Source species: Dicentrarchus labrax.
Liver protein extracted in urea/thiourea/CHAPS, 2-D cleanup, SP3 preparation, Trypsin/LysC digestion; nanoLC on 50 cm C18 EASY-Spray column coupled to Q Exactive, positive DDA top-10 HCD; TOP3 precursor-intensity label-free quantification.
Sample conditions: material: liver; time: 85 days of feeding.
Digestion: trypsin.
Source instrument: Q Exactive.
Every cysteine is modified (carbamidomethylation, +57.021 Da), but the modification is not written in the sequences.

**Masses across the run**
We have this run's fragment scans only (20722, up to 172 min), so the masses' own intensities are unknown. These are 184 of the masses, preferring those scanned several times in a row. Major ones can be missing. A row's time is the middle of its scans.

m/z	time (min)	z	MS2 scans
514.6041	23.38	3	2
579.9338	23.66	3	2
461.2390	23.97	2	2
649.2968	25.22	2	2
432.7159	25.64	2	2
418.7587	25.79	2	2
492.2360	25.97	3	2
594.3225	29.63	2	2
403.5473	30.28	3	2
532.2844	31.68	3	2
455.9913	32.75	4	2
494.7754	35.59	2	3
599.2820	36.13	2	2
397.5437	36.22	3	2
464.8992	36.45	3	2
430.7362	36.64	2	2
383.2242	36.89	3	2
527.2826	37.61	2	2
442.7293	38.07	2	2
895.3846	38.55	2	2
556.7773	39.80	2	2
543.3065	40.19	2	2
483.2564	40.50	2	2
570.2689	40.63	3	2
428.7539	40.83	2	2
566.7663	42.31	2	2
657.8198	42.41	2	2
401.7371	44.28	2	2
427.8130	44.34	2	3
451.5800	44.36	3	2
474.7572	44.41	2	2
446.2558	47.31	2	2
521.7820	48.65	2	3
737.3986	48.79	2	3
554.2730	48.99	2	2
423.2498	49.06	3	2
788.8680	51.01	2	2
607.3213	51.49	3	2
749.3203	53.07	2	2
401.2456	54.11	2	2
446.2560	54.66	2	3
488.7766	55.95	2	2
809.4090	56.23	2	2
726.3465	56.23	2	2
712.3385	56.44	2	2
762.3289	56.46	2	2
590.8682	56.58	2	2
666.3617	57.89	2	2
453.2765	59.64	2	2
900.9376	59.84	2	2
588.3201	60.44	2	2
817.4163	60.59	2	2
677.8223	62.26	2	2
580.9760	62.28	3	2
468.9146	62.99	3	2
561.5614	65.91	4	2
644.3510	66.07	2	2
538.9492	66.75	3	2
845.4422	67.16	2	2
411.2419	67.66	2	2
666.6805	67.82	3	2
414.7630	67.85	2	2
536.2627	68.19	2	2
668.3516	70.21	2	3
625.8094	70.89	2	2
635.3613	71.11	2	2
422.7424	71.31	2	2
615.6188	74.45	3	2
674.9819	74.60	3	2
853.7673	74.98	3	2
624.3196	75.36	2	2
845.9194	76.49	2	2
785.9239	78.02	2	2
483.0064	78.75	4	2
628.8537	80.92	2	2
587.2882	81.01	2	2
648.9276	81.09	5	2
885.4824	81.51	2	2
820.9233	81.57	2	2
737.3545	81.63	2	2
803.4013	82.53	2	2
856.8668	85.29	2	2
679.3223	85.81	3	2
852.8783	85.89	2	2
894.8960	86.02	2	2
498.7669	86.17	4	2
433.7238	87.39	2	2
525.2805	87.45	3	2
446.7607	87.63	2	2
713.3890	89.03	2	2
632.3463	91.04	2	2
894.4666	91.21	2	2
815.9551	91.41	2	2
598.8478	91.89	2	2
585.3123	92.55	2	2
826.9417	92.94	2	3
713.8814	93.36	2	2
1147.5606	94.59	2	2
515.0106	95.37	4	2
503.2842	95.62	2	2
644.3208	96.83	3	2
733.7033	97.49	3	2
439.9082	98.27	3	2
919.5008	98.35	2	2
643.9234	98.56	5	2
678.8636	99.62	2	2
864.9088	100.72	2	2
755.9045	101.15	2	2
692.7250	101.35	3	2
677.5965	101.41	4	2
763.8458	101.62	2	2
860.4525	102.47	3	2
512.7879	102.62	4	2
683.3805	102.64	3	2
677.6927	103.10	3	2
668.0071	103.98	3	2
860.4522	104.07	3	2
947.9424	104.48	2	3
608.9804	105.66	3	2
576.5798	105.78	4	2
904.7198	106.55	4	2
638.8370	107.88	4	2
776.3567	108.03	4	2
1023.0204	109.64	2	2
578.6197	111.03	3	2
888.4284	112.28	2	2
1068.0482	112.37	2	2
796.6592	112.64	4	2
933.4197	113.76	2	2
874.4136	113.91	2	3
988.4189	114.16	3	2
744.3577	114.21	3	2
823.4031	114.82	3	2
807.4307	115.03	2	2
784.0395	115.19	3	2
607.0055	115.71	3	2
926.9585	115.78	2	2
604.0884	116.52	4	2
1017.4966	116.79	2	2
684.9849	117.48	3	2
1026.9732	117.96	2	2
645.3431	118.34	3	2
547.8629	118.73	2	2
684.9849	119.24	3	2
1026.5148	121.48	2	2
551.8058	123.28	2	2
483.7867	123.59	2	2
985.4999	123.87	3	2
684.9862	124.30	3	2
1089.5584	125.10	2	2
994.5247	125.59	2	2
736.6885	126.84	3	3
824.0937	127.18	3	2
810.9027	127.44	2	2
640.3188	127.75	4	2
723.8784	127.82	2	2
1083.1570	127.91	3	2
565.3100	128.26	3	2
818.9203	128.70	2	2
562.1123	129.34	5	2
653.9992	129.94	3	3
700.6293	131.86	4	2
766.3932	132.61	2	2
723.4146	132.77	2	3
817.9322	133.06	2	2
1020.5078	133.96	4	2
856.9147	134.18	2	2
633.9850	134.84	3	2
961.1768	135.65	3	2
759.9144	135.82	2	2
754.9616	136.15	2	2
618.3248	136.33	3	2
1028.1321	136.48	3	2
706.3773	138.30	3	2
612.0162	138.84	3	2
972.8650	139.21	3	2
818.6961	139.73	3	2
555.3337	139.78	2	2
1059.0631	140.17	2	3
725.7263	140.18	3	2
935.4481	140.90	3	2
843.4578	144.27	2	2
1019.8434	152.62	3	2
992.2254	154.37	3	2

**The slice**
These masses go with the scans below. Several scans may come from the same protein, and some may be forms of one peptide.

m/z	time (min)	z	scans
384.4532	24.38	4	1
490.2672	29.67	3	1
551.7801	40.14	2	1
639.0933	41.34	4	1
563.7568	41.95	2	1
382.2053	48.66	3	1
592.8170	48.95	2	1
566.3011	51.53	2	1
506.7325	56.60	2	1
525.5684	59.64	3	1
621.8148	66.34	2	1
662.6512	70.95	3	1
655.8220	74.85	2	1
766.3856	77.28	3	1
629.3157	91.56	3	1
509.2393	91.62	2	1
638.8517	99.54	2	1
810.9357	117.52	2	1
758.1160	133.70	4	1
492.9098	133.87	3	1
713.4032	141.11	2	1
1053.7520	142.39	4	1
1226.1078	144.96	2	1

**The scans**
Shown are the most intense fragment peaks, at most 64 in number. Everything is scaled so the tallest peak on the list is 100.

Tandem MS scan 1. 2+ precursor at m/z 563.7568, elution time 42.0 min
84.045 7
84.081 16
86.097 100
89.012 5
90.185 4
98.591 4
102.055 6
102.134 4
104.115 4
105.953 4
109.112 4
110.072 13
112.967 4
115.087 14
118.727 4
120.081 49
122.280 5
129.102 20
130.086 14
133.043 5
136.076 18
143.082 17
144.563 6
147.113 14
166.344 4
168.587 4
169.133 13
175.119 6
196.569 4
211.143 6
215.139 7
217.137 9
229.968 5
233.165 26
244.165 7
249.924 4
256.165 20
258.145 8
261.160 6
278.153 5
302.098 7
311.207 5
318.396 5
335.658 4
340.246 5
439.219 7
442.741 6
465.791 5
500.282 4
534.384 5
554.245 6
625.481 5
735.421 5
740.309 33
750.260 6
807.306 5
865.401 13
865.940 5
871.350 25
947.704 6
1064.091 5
Possible sequences:
1. AALMGEDYEK	very strong, 99%
Fragment ions:
147.113 → y1+
439.219 → y3+
554.245 → y4+
740.309 → y6+
871.350 → y7+
143.082 → b2+
256.165 → b3+
129.102 → y1-H2O+
130.086 → y1-NH3+
258.145 → y2-H2O+
115.087 → a2+
302.098 → internal GED
84.045 → immonium E-H2O
84.081 → immonium K-NH3
86.097 → immonium L/I
102.055 → immonium E
136.076 → immonium Y

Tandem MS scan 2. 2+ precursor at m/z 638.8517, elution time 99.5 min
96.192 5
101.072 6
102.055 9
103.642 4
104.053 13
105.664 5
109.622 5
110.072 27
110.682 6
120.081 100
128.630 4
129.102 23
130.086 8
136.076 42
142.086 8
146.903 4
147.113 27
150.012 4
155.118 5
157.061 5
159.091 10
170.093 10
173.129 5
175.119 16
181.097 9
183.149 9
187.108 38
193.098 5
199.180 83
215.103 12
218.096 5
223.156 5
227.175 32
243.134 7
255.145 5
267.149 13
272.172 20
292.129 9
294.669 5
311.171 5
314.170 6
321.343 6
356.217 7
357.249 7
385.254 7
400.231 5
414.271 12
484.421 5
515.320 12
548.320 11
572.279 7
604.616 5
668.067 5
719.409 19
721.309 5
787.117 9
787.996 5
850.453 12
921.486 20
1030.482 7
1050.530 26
Possible sequences:
1. LIEAMGFTGPLK	very strong, 99%
Fragment ions:
147.113 → y1+
357.249 → y3+
414.271 → y4+
515.320 → y5+
719.409 → y7+
850.453 → y8+
921.486 → y9+
1050.530 → y10+
227.175 → b2+
356.217 → b3+
129.102 → y1-H2O+
130.086 → y1-NH3+
199.180 → a2+
243.134 → internal IE
314.170 → internal IEA
102.055 → immonium E
104.053 → immonium M
120.081 → immonium F

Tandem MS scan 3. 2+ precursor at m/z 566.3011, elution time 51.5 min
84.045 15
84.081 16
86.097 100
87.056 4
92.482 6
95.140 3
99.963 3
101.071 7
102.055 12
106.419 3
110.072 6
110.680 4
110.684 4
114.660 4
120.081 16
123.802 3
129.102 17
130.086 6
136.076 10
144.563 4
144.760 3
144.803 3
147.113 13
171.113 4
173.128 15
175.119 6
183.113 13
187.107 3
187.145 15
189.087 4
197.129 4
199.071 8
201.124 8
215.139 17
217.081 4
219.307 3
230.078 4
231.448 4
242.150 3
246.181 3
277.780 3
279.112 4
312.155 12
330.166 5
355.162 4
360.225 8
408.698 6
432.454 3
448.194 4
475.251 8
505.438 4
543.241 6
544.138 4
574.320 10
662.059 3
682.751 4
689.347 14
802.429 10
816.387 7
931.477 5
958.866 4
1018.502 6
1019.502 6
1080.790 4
Possible sequences:
1. ISELDVDNVK	very strong, 99%
Fragment ions:
147.113 → y1+
246.181 → y2+
360.225 → y3+
475.251 → y4+
574.320 → y5+
689.347 → y6+
802.429 → y7+
931.477 → y8+
1018.502 → y9+
201.124 → b2+
330.166 → b3+
129.102 → y1-H2O+
130.086 → y1-NH3+
183.113 → b2-H2O+
312.155 → b3-H2O+
173.128 → a2+
189.087 → internal SE-CO
199.071 → internal SE-H2O
217.081 → internal SE
230.078 → internal DN
84.045 → immonium E-H2O
84.081 → immonium K-NH3
86.097 → immonium L/I
87.056 → immonium N
102.055 → immonium E
1019.502 → y9+ isotope

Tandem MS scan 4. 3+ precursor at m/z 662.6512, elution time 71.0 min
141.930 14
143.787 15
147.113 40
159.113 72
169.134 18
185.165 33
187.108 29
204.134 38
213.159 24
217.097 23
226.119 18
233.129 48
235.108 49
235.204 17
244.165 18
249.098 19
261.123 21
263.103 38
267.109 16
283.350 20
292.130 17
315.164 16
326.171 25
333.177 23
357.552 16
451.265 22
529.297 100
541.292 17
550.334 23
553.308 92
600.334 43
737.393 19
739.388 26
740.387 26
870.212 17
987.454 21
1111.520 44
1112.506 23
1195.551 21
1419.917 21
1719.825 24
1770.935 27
Possible sequences:
1. FDPYEHEALFHAPVEGK	strong, 90%
Fragment ions:
147.113 → y1+
204.134 → y2+
333.177 → y3+
529.297 → y5+
600.334 → y6+
737.393 → y7+
263.103 → b2+
187.108 → y2-NH3+
315.164 → y3-H2O+
235.108 → a2+
326.171 → internal PVE

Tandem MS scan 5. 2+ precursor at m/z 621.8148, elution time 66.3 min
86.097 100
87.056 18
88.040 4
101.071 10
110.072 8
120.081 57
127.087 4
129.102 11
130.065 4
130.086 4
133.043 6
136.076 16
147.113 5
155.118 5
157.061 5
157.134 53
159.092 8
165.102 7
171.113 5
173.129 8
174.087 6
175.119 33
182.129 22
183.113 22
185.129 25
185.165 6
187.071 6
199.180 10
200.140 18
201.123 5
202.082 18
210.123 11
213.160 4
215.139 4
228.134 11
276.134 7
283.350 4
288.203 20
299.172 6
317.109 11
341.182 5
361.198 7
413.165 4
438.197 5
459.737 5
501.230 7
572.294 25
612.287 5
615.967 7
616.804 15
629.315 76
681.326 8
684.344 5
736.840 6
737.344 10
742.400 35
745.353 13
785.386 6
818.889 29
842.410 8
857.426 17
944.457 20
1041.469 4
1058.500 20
Possible sequences:
1. ALNSDLGPNWR	very strong, 99%
Fragment ions:
175.119 → y1+
361.198 → y2+
572.294 → y4+
629.315 → y5+
742.400 → y6+
857.426 → y7+
944.457 → y8+
1058.500 → y9+
185.129 → b2+
299.172 → b3+
501.230 → b5+
612.287 → y5-NH3+
1041.469 → y9-NH3+
157.134 → a2+
171.113 → internal LG
174.087 → internal NS-CO
200.140 → internal LN-CO
202.082 → internal NS
228.134 → internal LN
317.109 → internal NSD
86.097 → immonium L/I
87.056 → immonium N
88.040 → immonium D
159.092 → immonium W

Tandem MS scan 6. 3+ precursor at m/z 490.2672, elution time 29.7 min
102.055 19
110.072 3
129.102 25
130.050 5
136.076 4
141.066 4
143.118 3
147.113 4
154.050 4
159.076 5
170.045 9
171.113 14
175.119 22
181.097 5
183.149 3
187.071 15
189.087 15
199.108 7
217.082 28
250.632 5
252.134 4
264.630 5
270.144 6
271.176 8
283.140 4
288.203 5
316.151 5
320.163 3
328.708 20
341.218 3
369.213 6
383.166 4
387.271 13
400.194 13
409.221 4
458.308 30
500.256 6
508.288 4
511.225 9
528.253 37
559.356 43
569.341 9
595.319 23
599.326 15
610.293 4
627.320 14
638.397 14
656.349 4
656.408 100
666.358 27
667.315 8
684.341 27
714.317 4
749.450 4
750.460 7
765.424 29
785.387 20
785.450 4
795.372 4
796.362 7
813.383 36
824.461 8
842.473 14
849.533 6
Possible sequences:
1. QRDQVGEPTAVIR	very strong, 99%
Fragment ions:
175.119 → y1+
288.203 → y2+
387.271 → y3+
458.308 → y4+
559.356 → y5+
656.408 → y6+
328.708 → y6++
785.450 → y7+
842.473 → y8+
400.194 → b3+
528.253 → b4+
264.630 → b4++
627.320 → b5+
684.341 → b6+
813.383 → b7+
271.176 → y2-NH3+
638.397 → y6-H2O+
824.461 → y8-H2O+
383.166 → b3-NH3+
511.225 → b4-NH3+
610.293 → b5-NH3+
667.315 → b6-NH3+
795.372 → b7-H2O+
796.362 → b7-NH3+
500.256 → a4+
599.326 → a5+
656.349 → a6+
785.387 → a7+
143.118 → internal AV-CO
159.076 → internal GE-CO
171.113 → internal AV
181.097 → internal PT-H2O
187.071 → internal GE
199.108 → internal PT
252.134 → internal PTA-H2O
270.144 → internal PTA
369.213 → internal PTAV
102.055 → immonium E

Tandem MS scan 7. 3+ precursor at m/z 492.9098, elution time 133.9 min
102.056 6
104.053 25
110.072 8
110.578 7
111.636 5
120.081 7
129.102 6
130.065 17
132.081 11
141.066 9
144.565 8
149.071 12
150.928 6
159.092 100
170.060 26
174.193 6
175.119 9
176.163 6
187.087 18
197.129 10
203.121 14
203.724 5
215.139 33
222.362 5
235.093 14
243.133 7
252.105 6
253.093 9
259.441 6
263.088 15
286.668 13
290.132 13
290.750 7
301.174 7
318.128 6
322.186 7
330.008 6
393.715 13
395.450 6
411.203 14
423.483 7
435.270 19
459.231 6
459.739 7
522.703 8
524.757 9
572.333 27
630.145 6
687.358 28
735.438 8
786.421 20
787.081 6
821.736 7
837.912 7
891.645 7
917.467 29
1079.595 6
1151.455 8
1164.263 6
Possible sequences:
1. ELWMMVDHLFR	very strong, 99%
Fragment ions:
175.119 → y1+
322.186 → y2+
435.270 → y3+
572.333 → y4+
286.668 → y4++
687.358 → y5+
786.421 → y6+
393.715 → y6++
917.467 → y7+
459.231 → y7++
524.757 → y8++
243.133 → b2+
411.203 → b3-H2O+
102.056 → a1+
215.139 → a2+
235.093 → internal MM-CO
253.093 → internal DH
263.088 → internal MM
290.132 → internal WM-CO
318.128 → internal WM
104.053 → immonium M
110.072 → immonium H
120.081 → immonium F
159.092 → immonium W

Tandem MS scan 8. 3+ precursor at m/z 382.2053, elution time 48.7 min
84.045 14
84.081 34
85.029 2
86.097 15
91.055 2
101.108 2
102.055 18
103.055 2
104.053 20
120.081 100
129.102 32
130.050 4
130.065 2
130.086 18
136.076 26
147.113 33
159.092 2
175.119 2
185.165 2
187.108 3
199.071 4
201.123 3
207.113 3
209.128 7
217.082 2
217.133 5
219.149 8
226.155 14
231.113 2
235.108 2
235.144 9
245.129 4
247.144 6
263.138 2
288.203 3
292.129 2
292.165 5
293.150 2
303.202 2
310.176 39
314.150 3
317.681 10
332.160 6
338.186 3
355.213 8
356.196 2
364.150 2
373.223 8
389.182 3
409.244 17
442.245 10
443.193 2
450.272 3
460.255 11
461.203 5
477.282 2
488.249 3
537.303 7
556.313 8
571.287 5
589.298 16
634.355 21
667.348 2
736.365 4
Possible sequences:
1. KPFSEFVYK	very strong, 99%
Fragment ions:
147.113 → y1+
310.176 → y2+
409.244 → y3+
556.313 → y4+
226.155 → b2+
373.223 → b3+
460.255 → b4+
589.298 → b5+
736.365 → b6+
129.102 → y1-H2O+
130.086 → y1-NH3+
292.165 → y2-H2O+
293.150 → y2-NH3+
667.348 → y5-H2O+
209.128 → b2-NH3+
355.213 → b3-H2O+
356.196 → b3-NH3+
442.245 → b4-H2O+
571.287 → b5-H2O+
101.108 → a1+
199.071 → internal SE-H2O
207.113 → internal FS-CO
217.082 → internal SE
217.133 → internal PF-CO
219.149 → internal FV-CO
235.108 → internal FS
235.144 → internal VY-CO
245.129 → internal PF
247.144 → internal FV
263.138 → internal VY
314.150 → internal PFS-H2O
332.160 → internal PFS
364.150 → internal FSE
461.203 → internal PFSE
84.045 → immonium E-H2O
84.081 → immonium K-NH3
102.055 → immonium E
120.081 → immonium F
136.076 → immonium Y

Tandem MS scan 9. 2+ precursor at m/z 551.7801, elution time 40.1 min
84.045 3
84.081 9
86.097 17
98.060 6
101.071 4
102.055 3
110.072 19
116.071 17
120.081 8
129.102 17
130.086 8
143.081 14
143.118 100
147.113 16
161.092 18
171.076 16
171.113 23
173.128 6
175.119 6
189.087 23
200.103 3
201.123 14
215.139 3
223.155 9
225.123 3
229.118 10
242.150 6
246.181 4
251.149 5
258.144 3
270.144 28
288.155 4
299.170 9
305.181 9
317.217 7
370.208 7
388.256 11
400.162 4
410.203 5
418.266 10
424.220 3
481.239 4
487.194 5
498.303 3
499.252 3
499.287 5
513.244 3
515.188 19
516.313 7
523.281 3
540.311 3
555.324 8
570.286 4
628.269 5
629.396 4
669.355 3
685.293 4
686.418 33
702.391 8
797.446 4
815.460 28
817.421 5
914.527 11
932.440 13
Possible sequences:
1. AVDDFHIGTK	very strong, 99%
Fragment ions:
147.113 → y1+
305.181 → y3+
418.266 → y4+
555.324 → y5+
702.391 → y6+
817.421 → y7+
932.440 → y8+
171.113 → b2+
685.293 → b6+
129.102 → y1-H2O+
130.086 → y1-NH3+
288.155 → y3-NH3+
143.118 → a2+
258.144 → a3+
400.162 → internal DFH
513.244 → internal DFHI
515.188 → internal DDFH
84.081 → immonium K-NH3
86.097 → immonium L/I
110.072 → immonium H
120.081 → immonium F
Probable second peptide in the scan: STVEGIQAAVK/2 at m/z 551.81, with b2+ 189.087, y2+ 246.181, y3+ 317.217, y4+ 388.256, y5+ 516.313, y6+ 629.396, y7+ 686.418, y8+ 815.460, y9+ 914.527

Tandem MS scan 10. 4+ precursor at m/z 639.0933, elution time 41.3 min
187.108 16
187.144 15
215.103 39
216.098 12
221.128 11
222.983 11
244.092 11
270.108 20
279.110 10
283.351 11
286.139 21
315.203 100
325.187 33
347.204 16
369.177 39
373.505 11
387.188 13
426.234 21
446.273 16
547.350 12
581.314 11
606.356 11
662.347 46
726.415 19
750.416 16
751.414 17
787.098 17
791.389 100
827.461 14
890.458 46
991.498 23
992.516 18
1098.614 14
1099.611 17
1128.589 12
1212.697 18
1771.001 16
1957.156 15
Possible sequences:
1. KKPSEGVTLTGISQTGSDQPVQPAK	strong, 90%
Fragment ions:
315.203 → y3+
992.516 → y20++
726.415 → b7+
827.461 → b8+
1098.614 → b11+
606.356 → b12++
426.234 → y4-NH3+
750.416 → y7-NH3+
325.187 → internal QPV
1099.611 → b11+ isotope
Probable second peptide in the scan: VDATVESEVATR/2 at m/z 638.82, with b2+ 215.103, b3+ 286.139, y3+ 347.204, b4+ 387.188, y4+ 446.273, y6+ 662.347, y7+ 791.389, y8+ 890.458, y9+ 991.498

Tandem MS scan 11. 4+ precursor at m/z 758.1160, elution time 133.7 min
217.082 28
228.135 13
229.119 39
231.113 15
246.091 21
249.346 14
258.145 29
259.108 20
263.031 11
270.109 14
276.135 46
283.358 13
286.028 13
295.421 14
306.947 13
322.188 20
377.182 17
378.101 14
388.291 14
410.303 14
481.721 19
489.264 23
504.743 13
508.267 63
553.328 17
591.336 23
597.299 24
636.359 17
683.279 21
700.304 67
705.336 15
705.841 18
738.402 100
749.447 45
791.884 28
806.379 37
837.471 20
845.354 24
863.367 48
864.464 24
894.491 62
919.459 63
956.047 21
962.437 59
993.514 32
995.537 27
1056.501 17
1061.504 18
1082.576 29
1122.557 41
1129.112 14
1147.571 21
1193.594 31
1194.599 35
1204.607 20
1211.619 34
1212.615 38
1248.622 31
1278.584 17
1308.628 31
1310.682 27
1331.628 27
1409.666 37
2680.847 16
Possible sequences:
1. FQTIYHTLEDTVTATDAEEDLKWFR	very strong, 99%
Fragment ions:
322.188 → y2+
508.267 → y3+
636.359 → y4+
749.447 → y5+
864.464 → y6+
993.514 → y7+
1122.557 → y8+
1193.594 → y9+
597.299 → y9++
1308.628 → y10+
1409.666 → y11+
705.336 → y11++
276.135 → b2+
377.182 → b3+
1061.504 → y18-NH3++
259.108 → b2-NH3+
1331.628 → b11-H2O+
705.841 → y11++ isotope
1194.599 → y9+ isotope

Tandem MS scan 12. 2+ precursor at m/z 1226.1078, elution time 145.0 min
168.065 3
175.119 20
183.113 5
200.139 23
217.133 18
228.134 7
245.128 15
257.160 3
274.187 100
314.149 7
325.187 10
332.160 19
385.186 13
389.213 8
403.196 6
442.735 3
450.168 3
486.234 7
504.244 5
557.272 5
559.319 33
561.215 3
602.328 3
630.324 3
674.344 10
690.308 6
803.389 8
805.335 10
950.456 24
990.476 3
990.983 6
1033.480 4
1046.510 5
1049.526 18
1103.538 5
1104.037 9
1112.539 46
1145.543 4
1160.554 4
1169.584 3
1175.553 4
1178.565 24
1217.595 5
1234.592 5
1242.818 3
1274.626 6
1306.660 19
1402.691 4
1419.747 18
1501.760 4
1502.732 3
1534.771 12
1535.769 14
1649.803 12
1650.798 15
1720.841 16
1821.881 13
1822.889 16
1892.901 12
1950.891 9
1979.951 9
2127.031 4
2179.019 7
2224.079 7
Possible sequences:
1. NLPFSATADDLKEVFEDAVDVR	very strong, 99%
Fragment ions:
175.119 → y1+
274.187 → y2+
389.213 → y3+
559.319 → y5+
674.344 → y6+
803.389 → y7+
950.456 → y8+
1049.526 → y9+
1178.565 → y10+
1306.660 → y11+
1419.747 → y12+
1534.771 → y13+
1649.803 → y14+
1720.841 → y15+
1821.881 → y16+
1979.951 → y18+
990.476 → y18++
2127.031 → y19+
2224.079 → y20+
1112.539 → y20++
228.134 → b2+
325.187 → b3+
630.324 → b6+
1145.543 → b11+
1402.691 → b13+
1501.760 → b14+
1892.901 → b17+
257.160 → y2-NH3+
1160.554 → y10-H2O+
1103.538 → y20-H2O++
1104.037 → y20-NH3++
200.139 → a2+
602.328 → a6+
1217.595 → prec-NH3++
217.133 → internal PF-CO
245.128 → internal PF
314.149 → internal PFS-H2O
332.160 → internal PFS
403.196 → internal PFSA
504.244 → internal PFSAT
990.983 → y18++ isotope
1535.769 → y13+ isotope
1650.798 → y14+ isotope
1822.889 → y16+ isotope

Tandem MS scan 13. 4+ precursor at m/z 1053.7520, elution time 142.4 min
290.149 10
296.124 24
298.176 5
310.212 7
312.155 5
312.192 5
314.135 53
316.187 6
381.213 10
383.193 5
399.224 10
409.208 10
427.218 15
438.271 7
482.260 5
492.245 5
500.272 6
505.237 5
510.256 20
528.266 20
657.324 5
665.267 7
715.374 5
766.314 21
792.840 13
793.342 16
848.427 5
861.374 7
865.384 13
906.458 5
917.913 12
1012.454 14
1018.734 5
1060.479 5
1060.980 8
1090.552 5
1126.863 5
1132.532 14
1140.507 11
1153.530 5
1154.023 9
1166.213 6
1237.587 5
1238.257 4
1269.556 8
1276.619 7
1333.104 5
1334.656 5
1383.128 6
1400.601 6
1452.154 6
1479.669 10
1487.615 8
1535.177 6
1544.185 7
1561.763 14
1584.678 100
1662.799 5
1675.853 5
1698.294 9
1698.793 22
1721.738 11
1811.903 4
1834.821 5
Possible sequences:
1. AAFPDTLTPIVQGHTDELWGLDIHPSMEQFVTCSQDR	very strong, 99%
Fragment ions:
505.237 → y4+
665.267 → y5+
766.314 → y6+
865.384 → y7+
1012.454 → y8+
1140.507 → y9+
1269.556 → y10+
1400.601 → y11+
1487.615 → y12+
1584.678 → y13+
792.840 → y13++
1721.738 → y14+
861.374 → y14++
1834.821 → y15+
917.913 → y15++
1060.479 → y18++
1153.530 → y19++
1479.669 → y25++
1698.294 → y29++
1132.532 → y29+++
1166.213 → y30+++
1237.587 → y32+++
290.149 → b3+
1535.177 → y26-NH3++
296.124 → internal PDT-H2O
298.176 → internal TLT-H2O
310.212 → internal PIV
312.192 → internal LTP
314.135 → internal PDT
316.187 → internal TLT
399.224 → internal GLDI
427.218 → internal PDTL
438.271 → internal PIVQ
528.266 → internal PDTLT
793.342 → y13++ isotope
1060.980 → y18++ isotope
1154.023 → y19++ isotope
1698.793 → y29++ isotope

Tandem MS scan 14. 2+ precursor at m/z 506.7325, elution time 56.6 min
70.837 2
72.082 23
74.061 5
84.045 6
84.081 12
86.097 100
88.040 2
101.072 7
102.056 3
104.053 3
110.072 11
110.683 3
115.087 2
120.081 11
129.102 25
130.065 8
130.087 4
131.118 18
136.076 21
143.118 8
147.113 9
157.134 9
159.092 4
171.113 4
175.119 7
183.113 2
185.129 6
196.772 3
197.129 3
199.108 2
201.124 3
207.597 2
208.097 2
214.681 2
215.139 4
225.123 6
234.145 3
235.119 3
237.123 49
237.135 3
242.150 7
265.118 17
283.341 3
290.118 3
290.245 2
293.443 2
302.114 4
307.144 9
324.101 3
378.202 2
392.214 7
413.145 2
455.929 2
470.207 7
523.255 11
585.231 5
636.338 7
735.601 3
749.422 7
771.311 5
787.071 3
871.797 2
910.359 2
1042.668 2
Possible sequences:
1. LQWDYCK	very strong, 99%
Fragment ions:
147.113 → y1+
307.144 → y2+
470.207 → y3+
585.231 → y4+
771.311 → y5+
242.150 → b2+
129.102 → y1-H2O+
130.087 → y1-NH3+
290.118 → y2-NH3+
225.123 → b2-NH3+
84.045 → immonium Q-NH3
84.081 → immonium K-NH3
86.097 → immonium L/I
88.040 → immonium D
101.072 → immonium Q
136.076 → immonium Y
159.092 → immonium W

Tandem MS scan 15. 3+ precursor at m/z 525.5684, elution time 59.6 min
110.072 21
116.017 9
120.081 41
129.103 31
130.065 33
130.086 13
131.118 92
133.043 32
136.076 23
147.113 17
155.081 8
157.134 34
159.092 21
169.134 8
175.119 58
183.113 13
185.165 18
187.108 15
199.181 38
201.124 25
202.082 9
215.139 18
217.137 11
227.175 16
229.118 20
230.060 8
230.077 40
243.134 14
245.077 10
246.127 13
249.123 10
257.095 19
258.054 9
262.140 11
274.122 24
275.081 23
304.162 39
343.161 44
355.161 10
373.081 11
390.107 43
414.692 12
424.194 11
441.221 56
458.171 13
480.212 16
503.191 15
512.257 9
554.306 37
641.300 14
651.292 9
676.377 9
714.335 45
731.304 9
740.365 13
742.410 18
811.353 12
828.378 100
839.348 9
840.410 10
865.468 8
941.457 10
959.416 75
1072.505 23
Possible sequences:
1. LCNDLMNCLHER	very strong, 99%
Fragment ions:
175.119 → y1+
304.162 → y2+
441.221 → y3+
554.306 → y4+
714.335 → y5+
828.378 → y6+
414.692 → y6++
959.416 → y7+
480.212 → y7++
1072.505 → y8+
651.292 → y10++
731.304 → y11++
274.122 → b2+
503.191 → b4+
424.194 → y3-NH3+
811.353 → y6-NH3+
246.127 → a2+
343.161 → internal NDL
390.107 → internal CND
110.072 → immonium H
133.043 → immonium C(cam)

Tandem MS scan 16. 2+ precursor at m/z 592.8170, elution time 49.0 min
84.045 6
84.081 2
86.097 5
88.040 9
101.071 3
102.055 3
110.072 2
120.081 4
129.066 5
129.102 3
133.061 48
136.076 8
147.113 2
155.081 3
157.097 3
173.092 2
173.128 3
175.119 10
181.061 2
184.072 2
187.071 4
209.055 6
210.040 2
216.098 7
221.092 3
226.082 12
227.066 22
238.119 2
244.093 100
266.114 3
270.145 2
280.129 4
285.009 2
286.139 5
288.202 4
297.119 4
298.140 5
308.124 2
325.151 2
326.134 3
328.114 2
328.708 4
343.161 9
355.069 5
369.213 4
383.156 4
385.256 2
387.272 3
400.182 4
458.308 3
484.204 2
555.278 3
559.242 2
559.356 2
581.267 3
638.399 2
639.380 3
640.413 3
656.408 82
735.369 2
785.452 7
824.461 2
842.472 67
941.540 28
Relative to scan 6, this peptide measures about 284.16 Da lighter. Recurring here: that scan's y2+, y3+, y4+, y5+, y6+, y6++, y7+ and y8+. Moved by the same mass: scan 6's b4+ to 244.093 (b2+ here), b5+ to 343.161 (b3+ here), b6+ to 400.182 (b4+ here).
Possible sequences:
1. DQVGEPTAVIR	very strong, 99%
Fragment ions:
175.119 → y1+
288.202 → y2+
387.272 → y3+
458.308 → y4+
559.356 → y5+
656.408 → y6+
328.708 → y6++
785.452 → y7+
842.472 → y8+
941.540 → y9+
244.093 → b2+
343.161 → b3+
400.182 → b4+
638.399 → y6-H2O+
639.380 → y6-NH3+
824.461 → y8-H2O+
226.082 → b2-H2O+
227.066 → b2-NH3+
325.151 → b3-H2O+
326.134 → b3-NH3+
383.156 → b4-NH3+
88.040 → a1+
216.098 → a2+
129.102 → internal VG-CO
155.081 → internal TA-H2O
157.097 → internal VG
173.092 → internal TA
187.071 → internal GE
270.145 → internal PTA
286.139 → internal VGE
369.213 → internal PTAV
84.045 → immonium E-H2O
86.097 → immonium L/I
101.071 → immonium Q
102.055 → immonium E

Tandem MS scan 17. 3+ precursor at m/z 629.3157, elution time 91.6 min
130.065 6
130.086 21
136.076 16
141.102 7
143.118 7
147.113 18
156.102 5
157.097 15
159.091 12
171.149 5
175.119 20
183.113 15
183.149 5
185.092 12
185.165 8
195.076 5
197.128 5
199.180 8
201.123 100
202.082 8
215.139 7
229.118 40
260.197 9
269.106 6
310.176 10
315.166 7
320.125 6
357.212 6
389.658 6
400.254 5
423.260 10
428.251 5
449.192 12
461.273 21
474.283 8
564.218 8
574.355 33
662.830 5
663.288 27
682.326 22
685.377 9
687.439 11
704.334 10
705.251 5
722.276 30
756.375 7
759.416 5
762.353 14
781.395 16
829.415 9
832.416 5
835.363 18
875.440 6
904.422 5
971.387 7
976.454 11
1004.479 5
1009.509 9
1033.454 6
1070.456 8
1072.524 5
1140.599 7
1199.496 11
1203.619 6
Possible sequences:
1. DLVSMHTDGNEIISNIK	very strong, 99%
Fragment ions:
147.113 → y1+
260.197 → y2+
461.273 → y4+
574.355 → y5+
687.439 → y6+
1203.619 → y11+
829.415 → y15++
229.118 → b2+
1070.456 → b10+
1199.496 → b11+
130.086 → y1-NH3+
357.212 → y3-NH3+
310.176 → b3-H2O+
704.334 → b13-H2O++
201.123 → a2+
202.082 → internal SN
269.106 → internal MH
315.166 → internal ISN
428.251 → internal IISN

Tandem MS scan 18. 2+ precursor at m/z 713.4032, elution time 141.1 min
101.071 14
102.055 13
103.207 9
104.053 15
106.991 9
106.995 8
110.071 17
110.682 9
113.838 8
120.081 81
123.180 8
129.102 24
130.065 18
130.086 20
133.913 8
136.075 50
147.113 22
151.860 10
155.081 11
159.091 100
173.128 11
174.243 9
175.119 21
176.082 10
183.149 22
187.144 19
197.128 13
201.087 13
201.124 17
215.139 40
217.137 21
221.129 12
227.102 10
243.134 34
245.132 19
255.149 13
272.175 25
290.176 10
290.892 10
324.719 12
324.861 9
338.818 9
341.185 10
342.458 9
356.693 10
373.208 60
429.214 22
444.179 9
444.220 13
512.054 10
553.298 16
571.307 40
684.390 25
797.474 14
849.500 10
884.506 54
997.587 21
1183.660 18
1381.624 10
Possible sequences:
1. LEWLSLLPTPEK	very strong, 99%
Fragment ions:
147.113 → y1+
373.208 → y3+
571.307 → y5+
684.390 → y6+
797.474 → y7+
884.506 → y8+
997.587 → y9+
1183.660 → y10+
243.134 → b2+
429.214 → b3+
129.102 → y1-H2O+
130.086 → y1-NH3+
553.298 → y5-H2O+
215.139 → a2+
173.128 → internal LS-CO
201.124 → internal LS
227.102 → internal PE
102.055 → immonium E
159.091 → immonium W

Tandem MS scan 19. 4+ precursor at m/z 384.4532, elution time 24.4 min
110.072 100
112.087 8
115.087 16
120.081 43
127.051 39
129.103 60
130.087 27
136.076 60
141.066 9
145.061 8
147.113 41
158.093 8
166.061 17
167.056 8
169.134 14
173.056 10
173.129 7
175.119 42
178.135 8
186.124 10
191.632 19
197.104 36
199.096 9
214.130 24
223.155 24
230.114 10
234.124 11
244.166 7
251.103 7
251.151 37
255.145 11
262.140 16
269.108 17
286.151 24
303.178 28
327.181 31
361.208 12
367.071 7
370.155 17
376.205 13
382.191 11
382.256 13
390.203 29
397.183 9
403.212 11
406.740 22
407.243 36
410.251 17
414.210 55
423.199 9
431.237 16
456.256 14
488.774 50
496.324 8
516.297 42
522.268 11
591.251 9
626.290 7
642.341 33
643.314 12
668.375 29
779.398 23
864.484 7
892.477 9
Possible sequences:
1. GRPVTMHIPDQQR	very strong, 99%
Fragment ions:
175.119 → y1+
303.178 → y2+
431.237 → y3+
643.314 → y5+
214.130 → b2+
410.251 → b4+
642.341 → b6+
779.398 → b7+
390.203 → b7++
892.477 → b8+
158.093 → y1-NH3+
286.151 → y2-NH3+
414.210 → y3-NH3+
626.290 → y5-NH3+
197.104 → b2-NH3+
382.256 → a4+
864.484 → a8+
370.155 → internal TMH
382.191 → internal MHI
110.072 → immonium H
112.087 → immonium R-NH3

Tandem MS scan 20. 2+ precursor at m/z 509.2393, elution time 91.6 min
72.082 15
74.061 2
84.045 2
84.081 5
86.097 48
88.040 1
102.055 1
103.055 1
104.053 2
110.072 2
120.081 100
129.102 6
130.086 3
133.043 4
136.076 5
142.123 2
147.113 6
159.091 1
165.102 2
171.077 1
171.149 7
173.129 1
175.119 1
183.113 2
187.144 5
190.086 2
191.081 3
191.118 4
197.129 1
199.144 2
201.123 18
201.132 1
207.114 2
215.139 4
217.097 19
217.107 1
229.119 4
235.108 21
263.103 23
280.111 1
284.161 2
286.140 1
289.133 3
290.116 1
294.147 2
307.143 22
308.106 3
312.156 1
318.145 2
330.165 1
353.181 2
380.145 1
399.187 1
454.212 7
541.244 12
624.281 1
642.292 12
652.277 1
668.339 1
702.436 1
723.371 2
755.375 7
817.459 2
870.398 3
Possible sequences:
1. FDLTSFCK	very strong, 99%
Fragment ions:
147.113 → y1+
307.143 → y2+
454.212 → y3+
541.244 → y4+
642.292 → y5+
755.375 → y6+
870.398 → y7+
263.103 → b2+
129.102 → y1-H2O+
130.086 → y1-NH3+
289.133 → y2-H2O+
290.116 → y2-NH3+
624.281 → y5-H2O+
235.108 → a2+
187.144 → internal LT-CO
197.129 → internal LT-H2O
201.123 → internal DL-CO
215.139 → internal LT
229.119 → internal DL
280.111 → internal FC-CO
308.106 → internal FC
312.156 → internal DLT-H2O
330.165 → internal DLT
74.061 → immonium T
84.081 → immonium K-NH3
86.097 → immonium L/I
88.040 → immonium D
120.081 → immonium F
133.043 → immonium C(cam)

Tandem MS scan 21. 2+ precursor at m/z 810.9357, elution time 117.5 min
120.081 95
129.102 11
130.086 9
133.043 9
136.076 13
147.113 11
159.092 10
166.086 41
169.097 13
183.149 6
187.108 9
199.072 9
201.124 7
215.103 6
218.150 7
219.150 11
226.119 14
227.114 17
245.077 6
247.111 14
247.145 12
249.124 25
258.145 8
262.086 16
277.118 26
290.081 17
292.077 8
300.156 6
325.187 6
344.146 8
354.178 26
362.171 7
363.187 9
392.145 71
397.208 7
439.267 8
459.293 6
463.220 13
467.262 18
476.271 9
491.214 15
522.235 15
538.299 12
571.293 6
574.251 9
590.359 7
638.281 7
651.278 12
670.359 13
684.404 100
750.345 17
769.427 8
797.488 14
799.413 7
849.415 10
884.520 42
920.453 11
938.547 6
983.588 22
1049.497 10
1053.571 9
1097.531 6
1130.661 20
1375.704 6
Possible sequences:
1. FEDVFVSIPQQIAK	very strong, 99%
Fragment ions:
147.113 → y1+
218.150 → y2+
459.293 → y4+
684.404 → y6+
797.488 → y7+
884.520 → y8+
983.588 → y9+
1130.661 → y10+
277.118 → b2+
392.145 → b3+
491.214 → b4+
638.281 → b5+
129.102 → y1-H2O+
130.086 → y1-NH3+
201.124 → y2-NH3+
249.124 → a2+
463.220 → a4+
169.097 → internal VS-H2O
187.108 → internal VS
215.103 → internal DV
219.150 → internal VF-CO
226.119 → internal PQ
245.077 → internal ED
247.145 → internal VF
344.146 → internal EDV
354.178 → internal PQQ
362.171 → internal DVF
467.262 → internal IPQQ
538.299 → internal PQQIA
120.081 → immonium F

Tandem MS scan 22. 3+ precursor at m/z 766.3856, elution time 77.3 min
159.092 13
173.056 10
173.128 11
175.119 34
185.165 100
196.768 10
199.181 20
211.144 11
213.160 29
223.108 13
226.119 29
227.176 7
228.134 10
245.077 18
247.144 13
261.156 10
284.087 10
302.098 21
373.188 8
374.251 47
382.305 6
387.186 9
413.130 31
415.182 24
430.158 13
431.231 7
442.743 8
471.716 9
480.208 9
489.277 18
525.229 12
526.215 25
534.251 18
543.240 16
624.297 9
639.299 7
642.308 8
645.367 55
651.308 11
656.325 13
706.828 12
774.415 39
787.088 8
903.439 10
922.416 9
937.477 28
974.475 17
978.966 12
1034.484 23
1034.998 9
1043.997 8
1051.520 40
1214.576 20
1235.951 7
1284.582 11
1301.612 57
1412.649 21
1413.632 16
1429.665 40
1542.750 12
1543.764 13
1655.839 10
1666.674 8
Possible sequences:
1. IVQGDELIQSYNYEGVDAKR	very strong, 99%
Fragment ions:
175.119 → y1+
374.251 → y3+
489.277 → y4+
645.367 → y6+
774.415 → y7+
937.477 → y8+
1051.520 → y9+
1214.576 → y10+
1301.612 → y11+
651.308 → y11++
1429.665 → y12+
1542.750 → y13+
1655.839 → y14+
978.966 → y17++
213.160 → b2+
642.308 → b6+
1034.484 → y9-NH3+
1284.582 → y11-NH3+
1412.649 → y12-NH3+
706.828 → y12-NH3++
624.297 → b6-H2O+
185.165 → a2+
173.056 → internal GD
199.181 → internal LI-CO
227.176 → internal LI
228.134 → internal VQ
245.077 → internal DE
284.087 → internal GDE-H2O
302.098 → internal GDE
415.182 → internal GDEL
430.158 → internal QGDE
1543.764 → y13+ isotope

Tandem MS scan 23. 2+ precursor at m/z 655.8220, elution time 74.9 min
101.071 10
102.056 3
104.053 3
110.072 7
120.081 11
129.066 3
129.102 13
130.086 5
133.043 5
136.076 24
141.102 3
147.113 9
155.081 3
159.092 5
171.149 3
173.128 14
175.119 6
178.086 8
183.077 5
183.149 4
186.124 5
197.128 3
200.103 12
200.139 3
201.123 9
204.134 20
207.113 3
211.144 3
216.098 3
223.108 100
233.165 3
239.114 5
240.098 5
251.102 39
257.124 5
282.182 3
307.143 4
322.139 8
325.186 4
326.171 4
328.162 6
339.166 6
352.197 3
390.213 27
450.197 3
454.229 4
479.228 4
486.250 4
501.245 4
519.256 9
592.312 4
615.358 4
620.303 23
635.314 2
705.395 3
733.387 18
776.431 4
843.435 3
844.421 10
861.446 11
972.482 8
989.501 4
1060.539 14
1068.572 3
Possible sequences:
1. SYAQQLTEWGK	very strong, 99%
Fragment ions:
147.113 → y1+
204.134 → y2+
390.213 → y3+
519.256 → y4+
620.303 → y5+
733.387 → y6+
861.446 → y7+
989.501 → y8+
1060.539 → y9+
251.102 → b2+
322.139 → b3+
450.197 → b4+
129.102 → y1-H2O+
130.086 → y1-NH3+
186.124 → y2-H2O+
501.245 → y4-H2O+
843.435 → y7-H2O+
844.421 → y7-NH3+
972.482 → y8-NH3+
486.250 → y8-H2O++
223.108 → a2+
200.103 → internal AQ
257.124 → internal QQ
328.162 → internal AQQ
101.071 → immonium Q
102.056 → immonium E
136.076 → immonium Y
159.092 → immonium W

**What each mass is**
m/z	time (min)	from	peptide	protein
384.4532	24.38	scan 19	GRPVTMHIPDQQR	eml2
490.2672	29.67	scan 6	QRDQVGEPTAVIR	Dihydropyrimidinase (A0A8C4F8V0)
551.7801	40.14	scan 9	AVDDFHIGTK	Dihydropyrimidinase (A0A8C4F8V0)
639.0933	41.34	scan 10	KKPSEGVTLTGISQTGSDQPVQPAK	pacsin2
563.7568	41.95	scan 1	AALMGEDYEK	pacsin2
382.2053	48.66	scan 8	KPFSEFVYK	Dihydropyrimidinase (A0A8C4F8V0)
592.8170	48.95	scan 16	DQVGEPTAVIR	Dihydropyrimidinase (A0A8C4F8V0)
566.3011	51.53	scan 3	ISELDVDNVK	phosphoinositide 5-phosphatase (A0A8C4F5I7)
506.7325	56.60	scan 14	LQWDYCK	trypsin (A0A8C4DH66)
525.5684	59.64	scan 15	LCNDLMNCLHER	pacsin2
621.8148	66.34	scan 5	ALNSDLGPNWR	coq8aa
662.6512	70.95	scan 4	FDPYEHEALFHAPVEGK	grpel1
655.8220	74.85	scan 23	SYAQQLTEWGK	pacsin2
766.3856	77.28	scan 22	IVQGDELIQSYNYEGVDAKR	IGFBP
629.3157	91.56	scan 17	DLVSMHTDGNEIISNIK	eml2
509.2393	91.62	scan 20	FDLTSFCK	Lumican (A0A8C4ISM2)
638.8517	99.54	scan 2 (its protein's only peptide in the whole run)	LIEAMGFTGPLK	uqcc1 (rests on one peptide)
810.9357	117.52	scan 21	FEDVFVSIPQQIAK	ndufa9a
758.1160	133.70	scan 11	FQTIYHTLEDTVTATDAEEDLKWFR	pacsin2
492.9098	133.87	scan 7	ELWMMVDHLFR	phosphoinositide 5-phosphatase (A0A8C4F5I7)
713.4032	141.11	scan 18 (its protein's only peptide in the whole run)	LEWLSLLPTPEK	Extended synaptotagmin-2 (A0A8C4ILL3) (rests on one peptide)
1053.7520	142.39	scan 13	AAFPDTLTPIVQGHTDELWGLDIHPSMEQFVTCSQDR	eml2
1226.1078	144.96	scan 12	NLPFSATADDLKEVFEDAVDVR	ncl

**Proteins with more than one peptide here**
- Scans 1, 10, 11, 15 and 23: 5 peptides of Protein kinase C and casein kinase substrate in neurons 2 (pacsin2, A0A8C4ISG3). These scans cover residues 36-47, 53-63, 101-110, 262-286 and 333-357 of its 504 residues.
- Scans 3 and 7: 2 peptides of phosphoinositide 5-phosphatase (A0A8C4F5I7). These scans cover residues 412-421 and 704-714 of its 865 residues.
- Scans 6, 8, 9 and 16: 4 peptides of Dihydropyrimidinase (A0A8C4F8V0). These scans cover residues 75-84, 462-470 and 474-486 of its 528 residues.
- Scans 13, 17 and 19: 3 peptides of Echinoderm microtubule-associated protein-like 2 (eml2, A0A8C4F4L2). These scans cover residues 239-251, 575-611 and 663-679 of its 861 residues.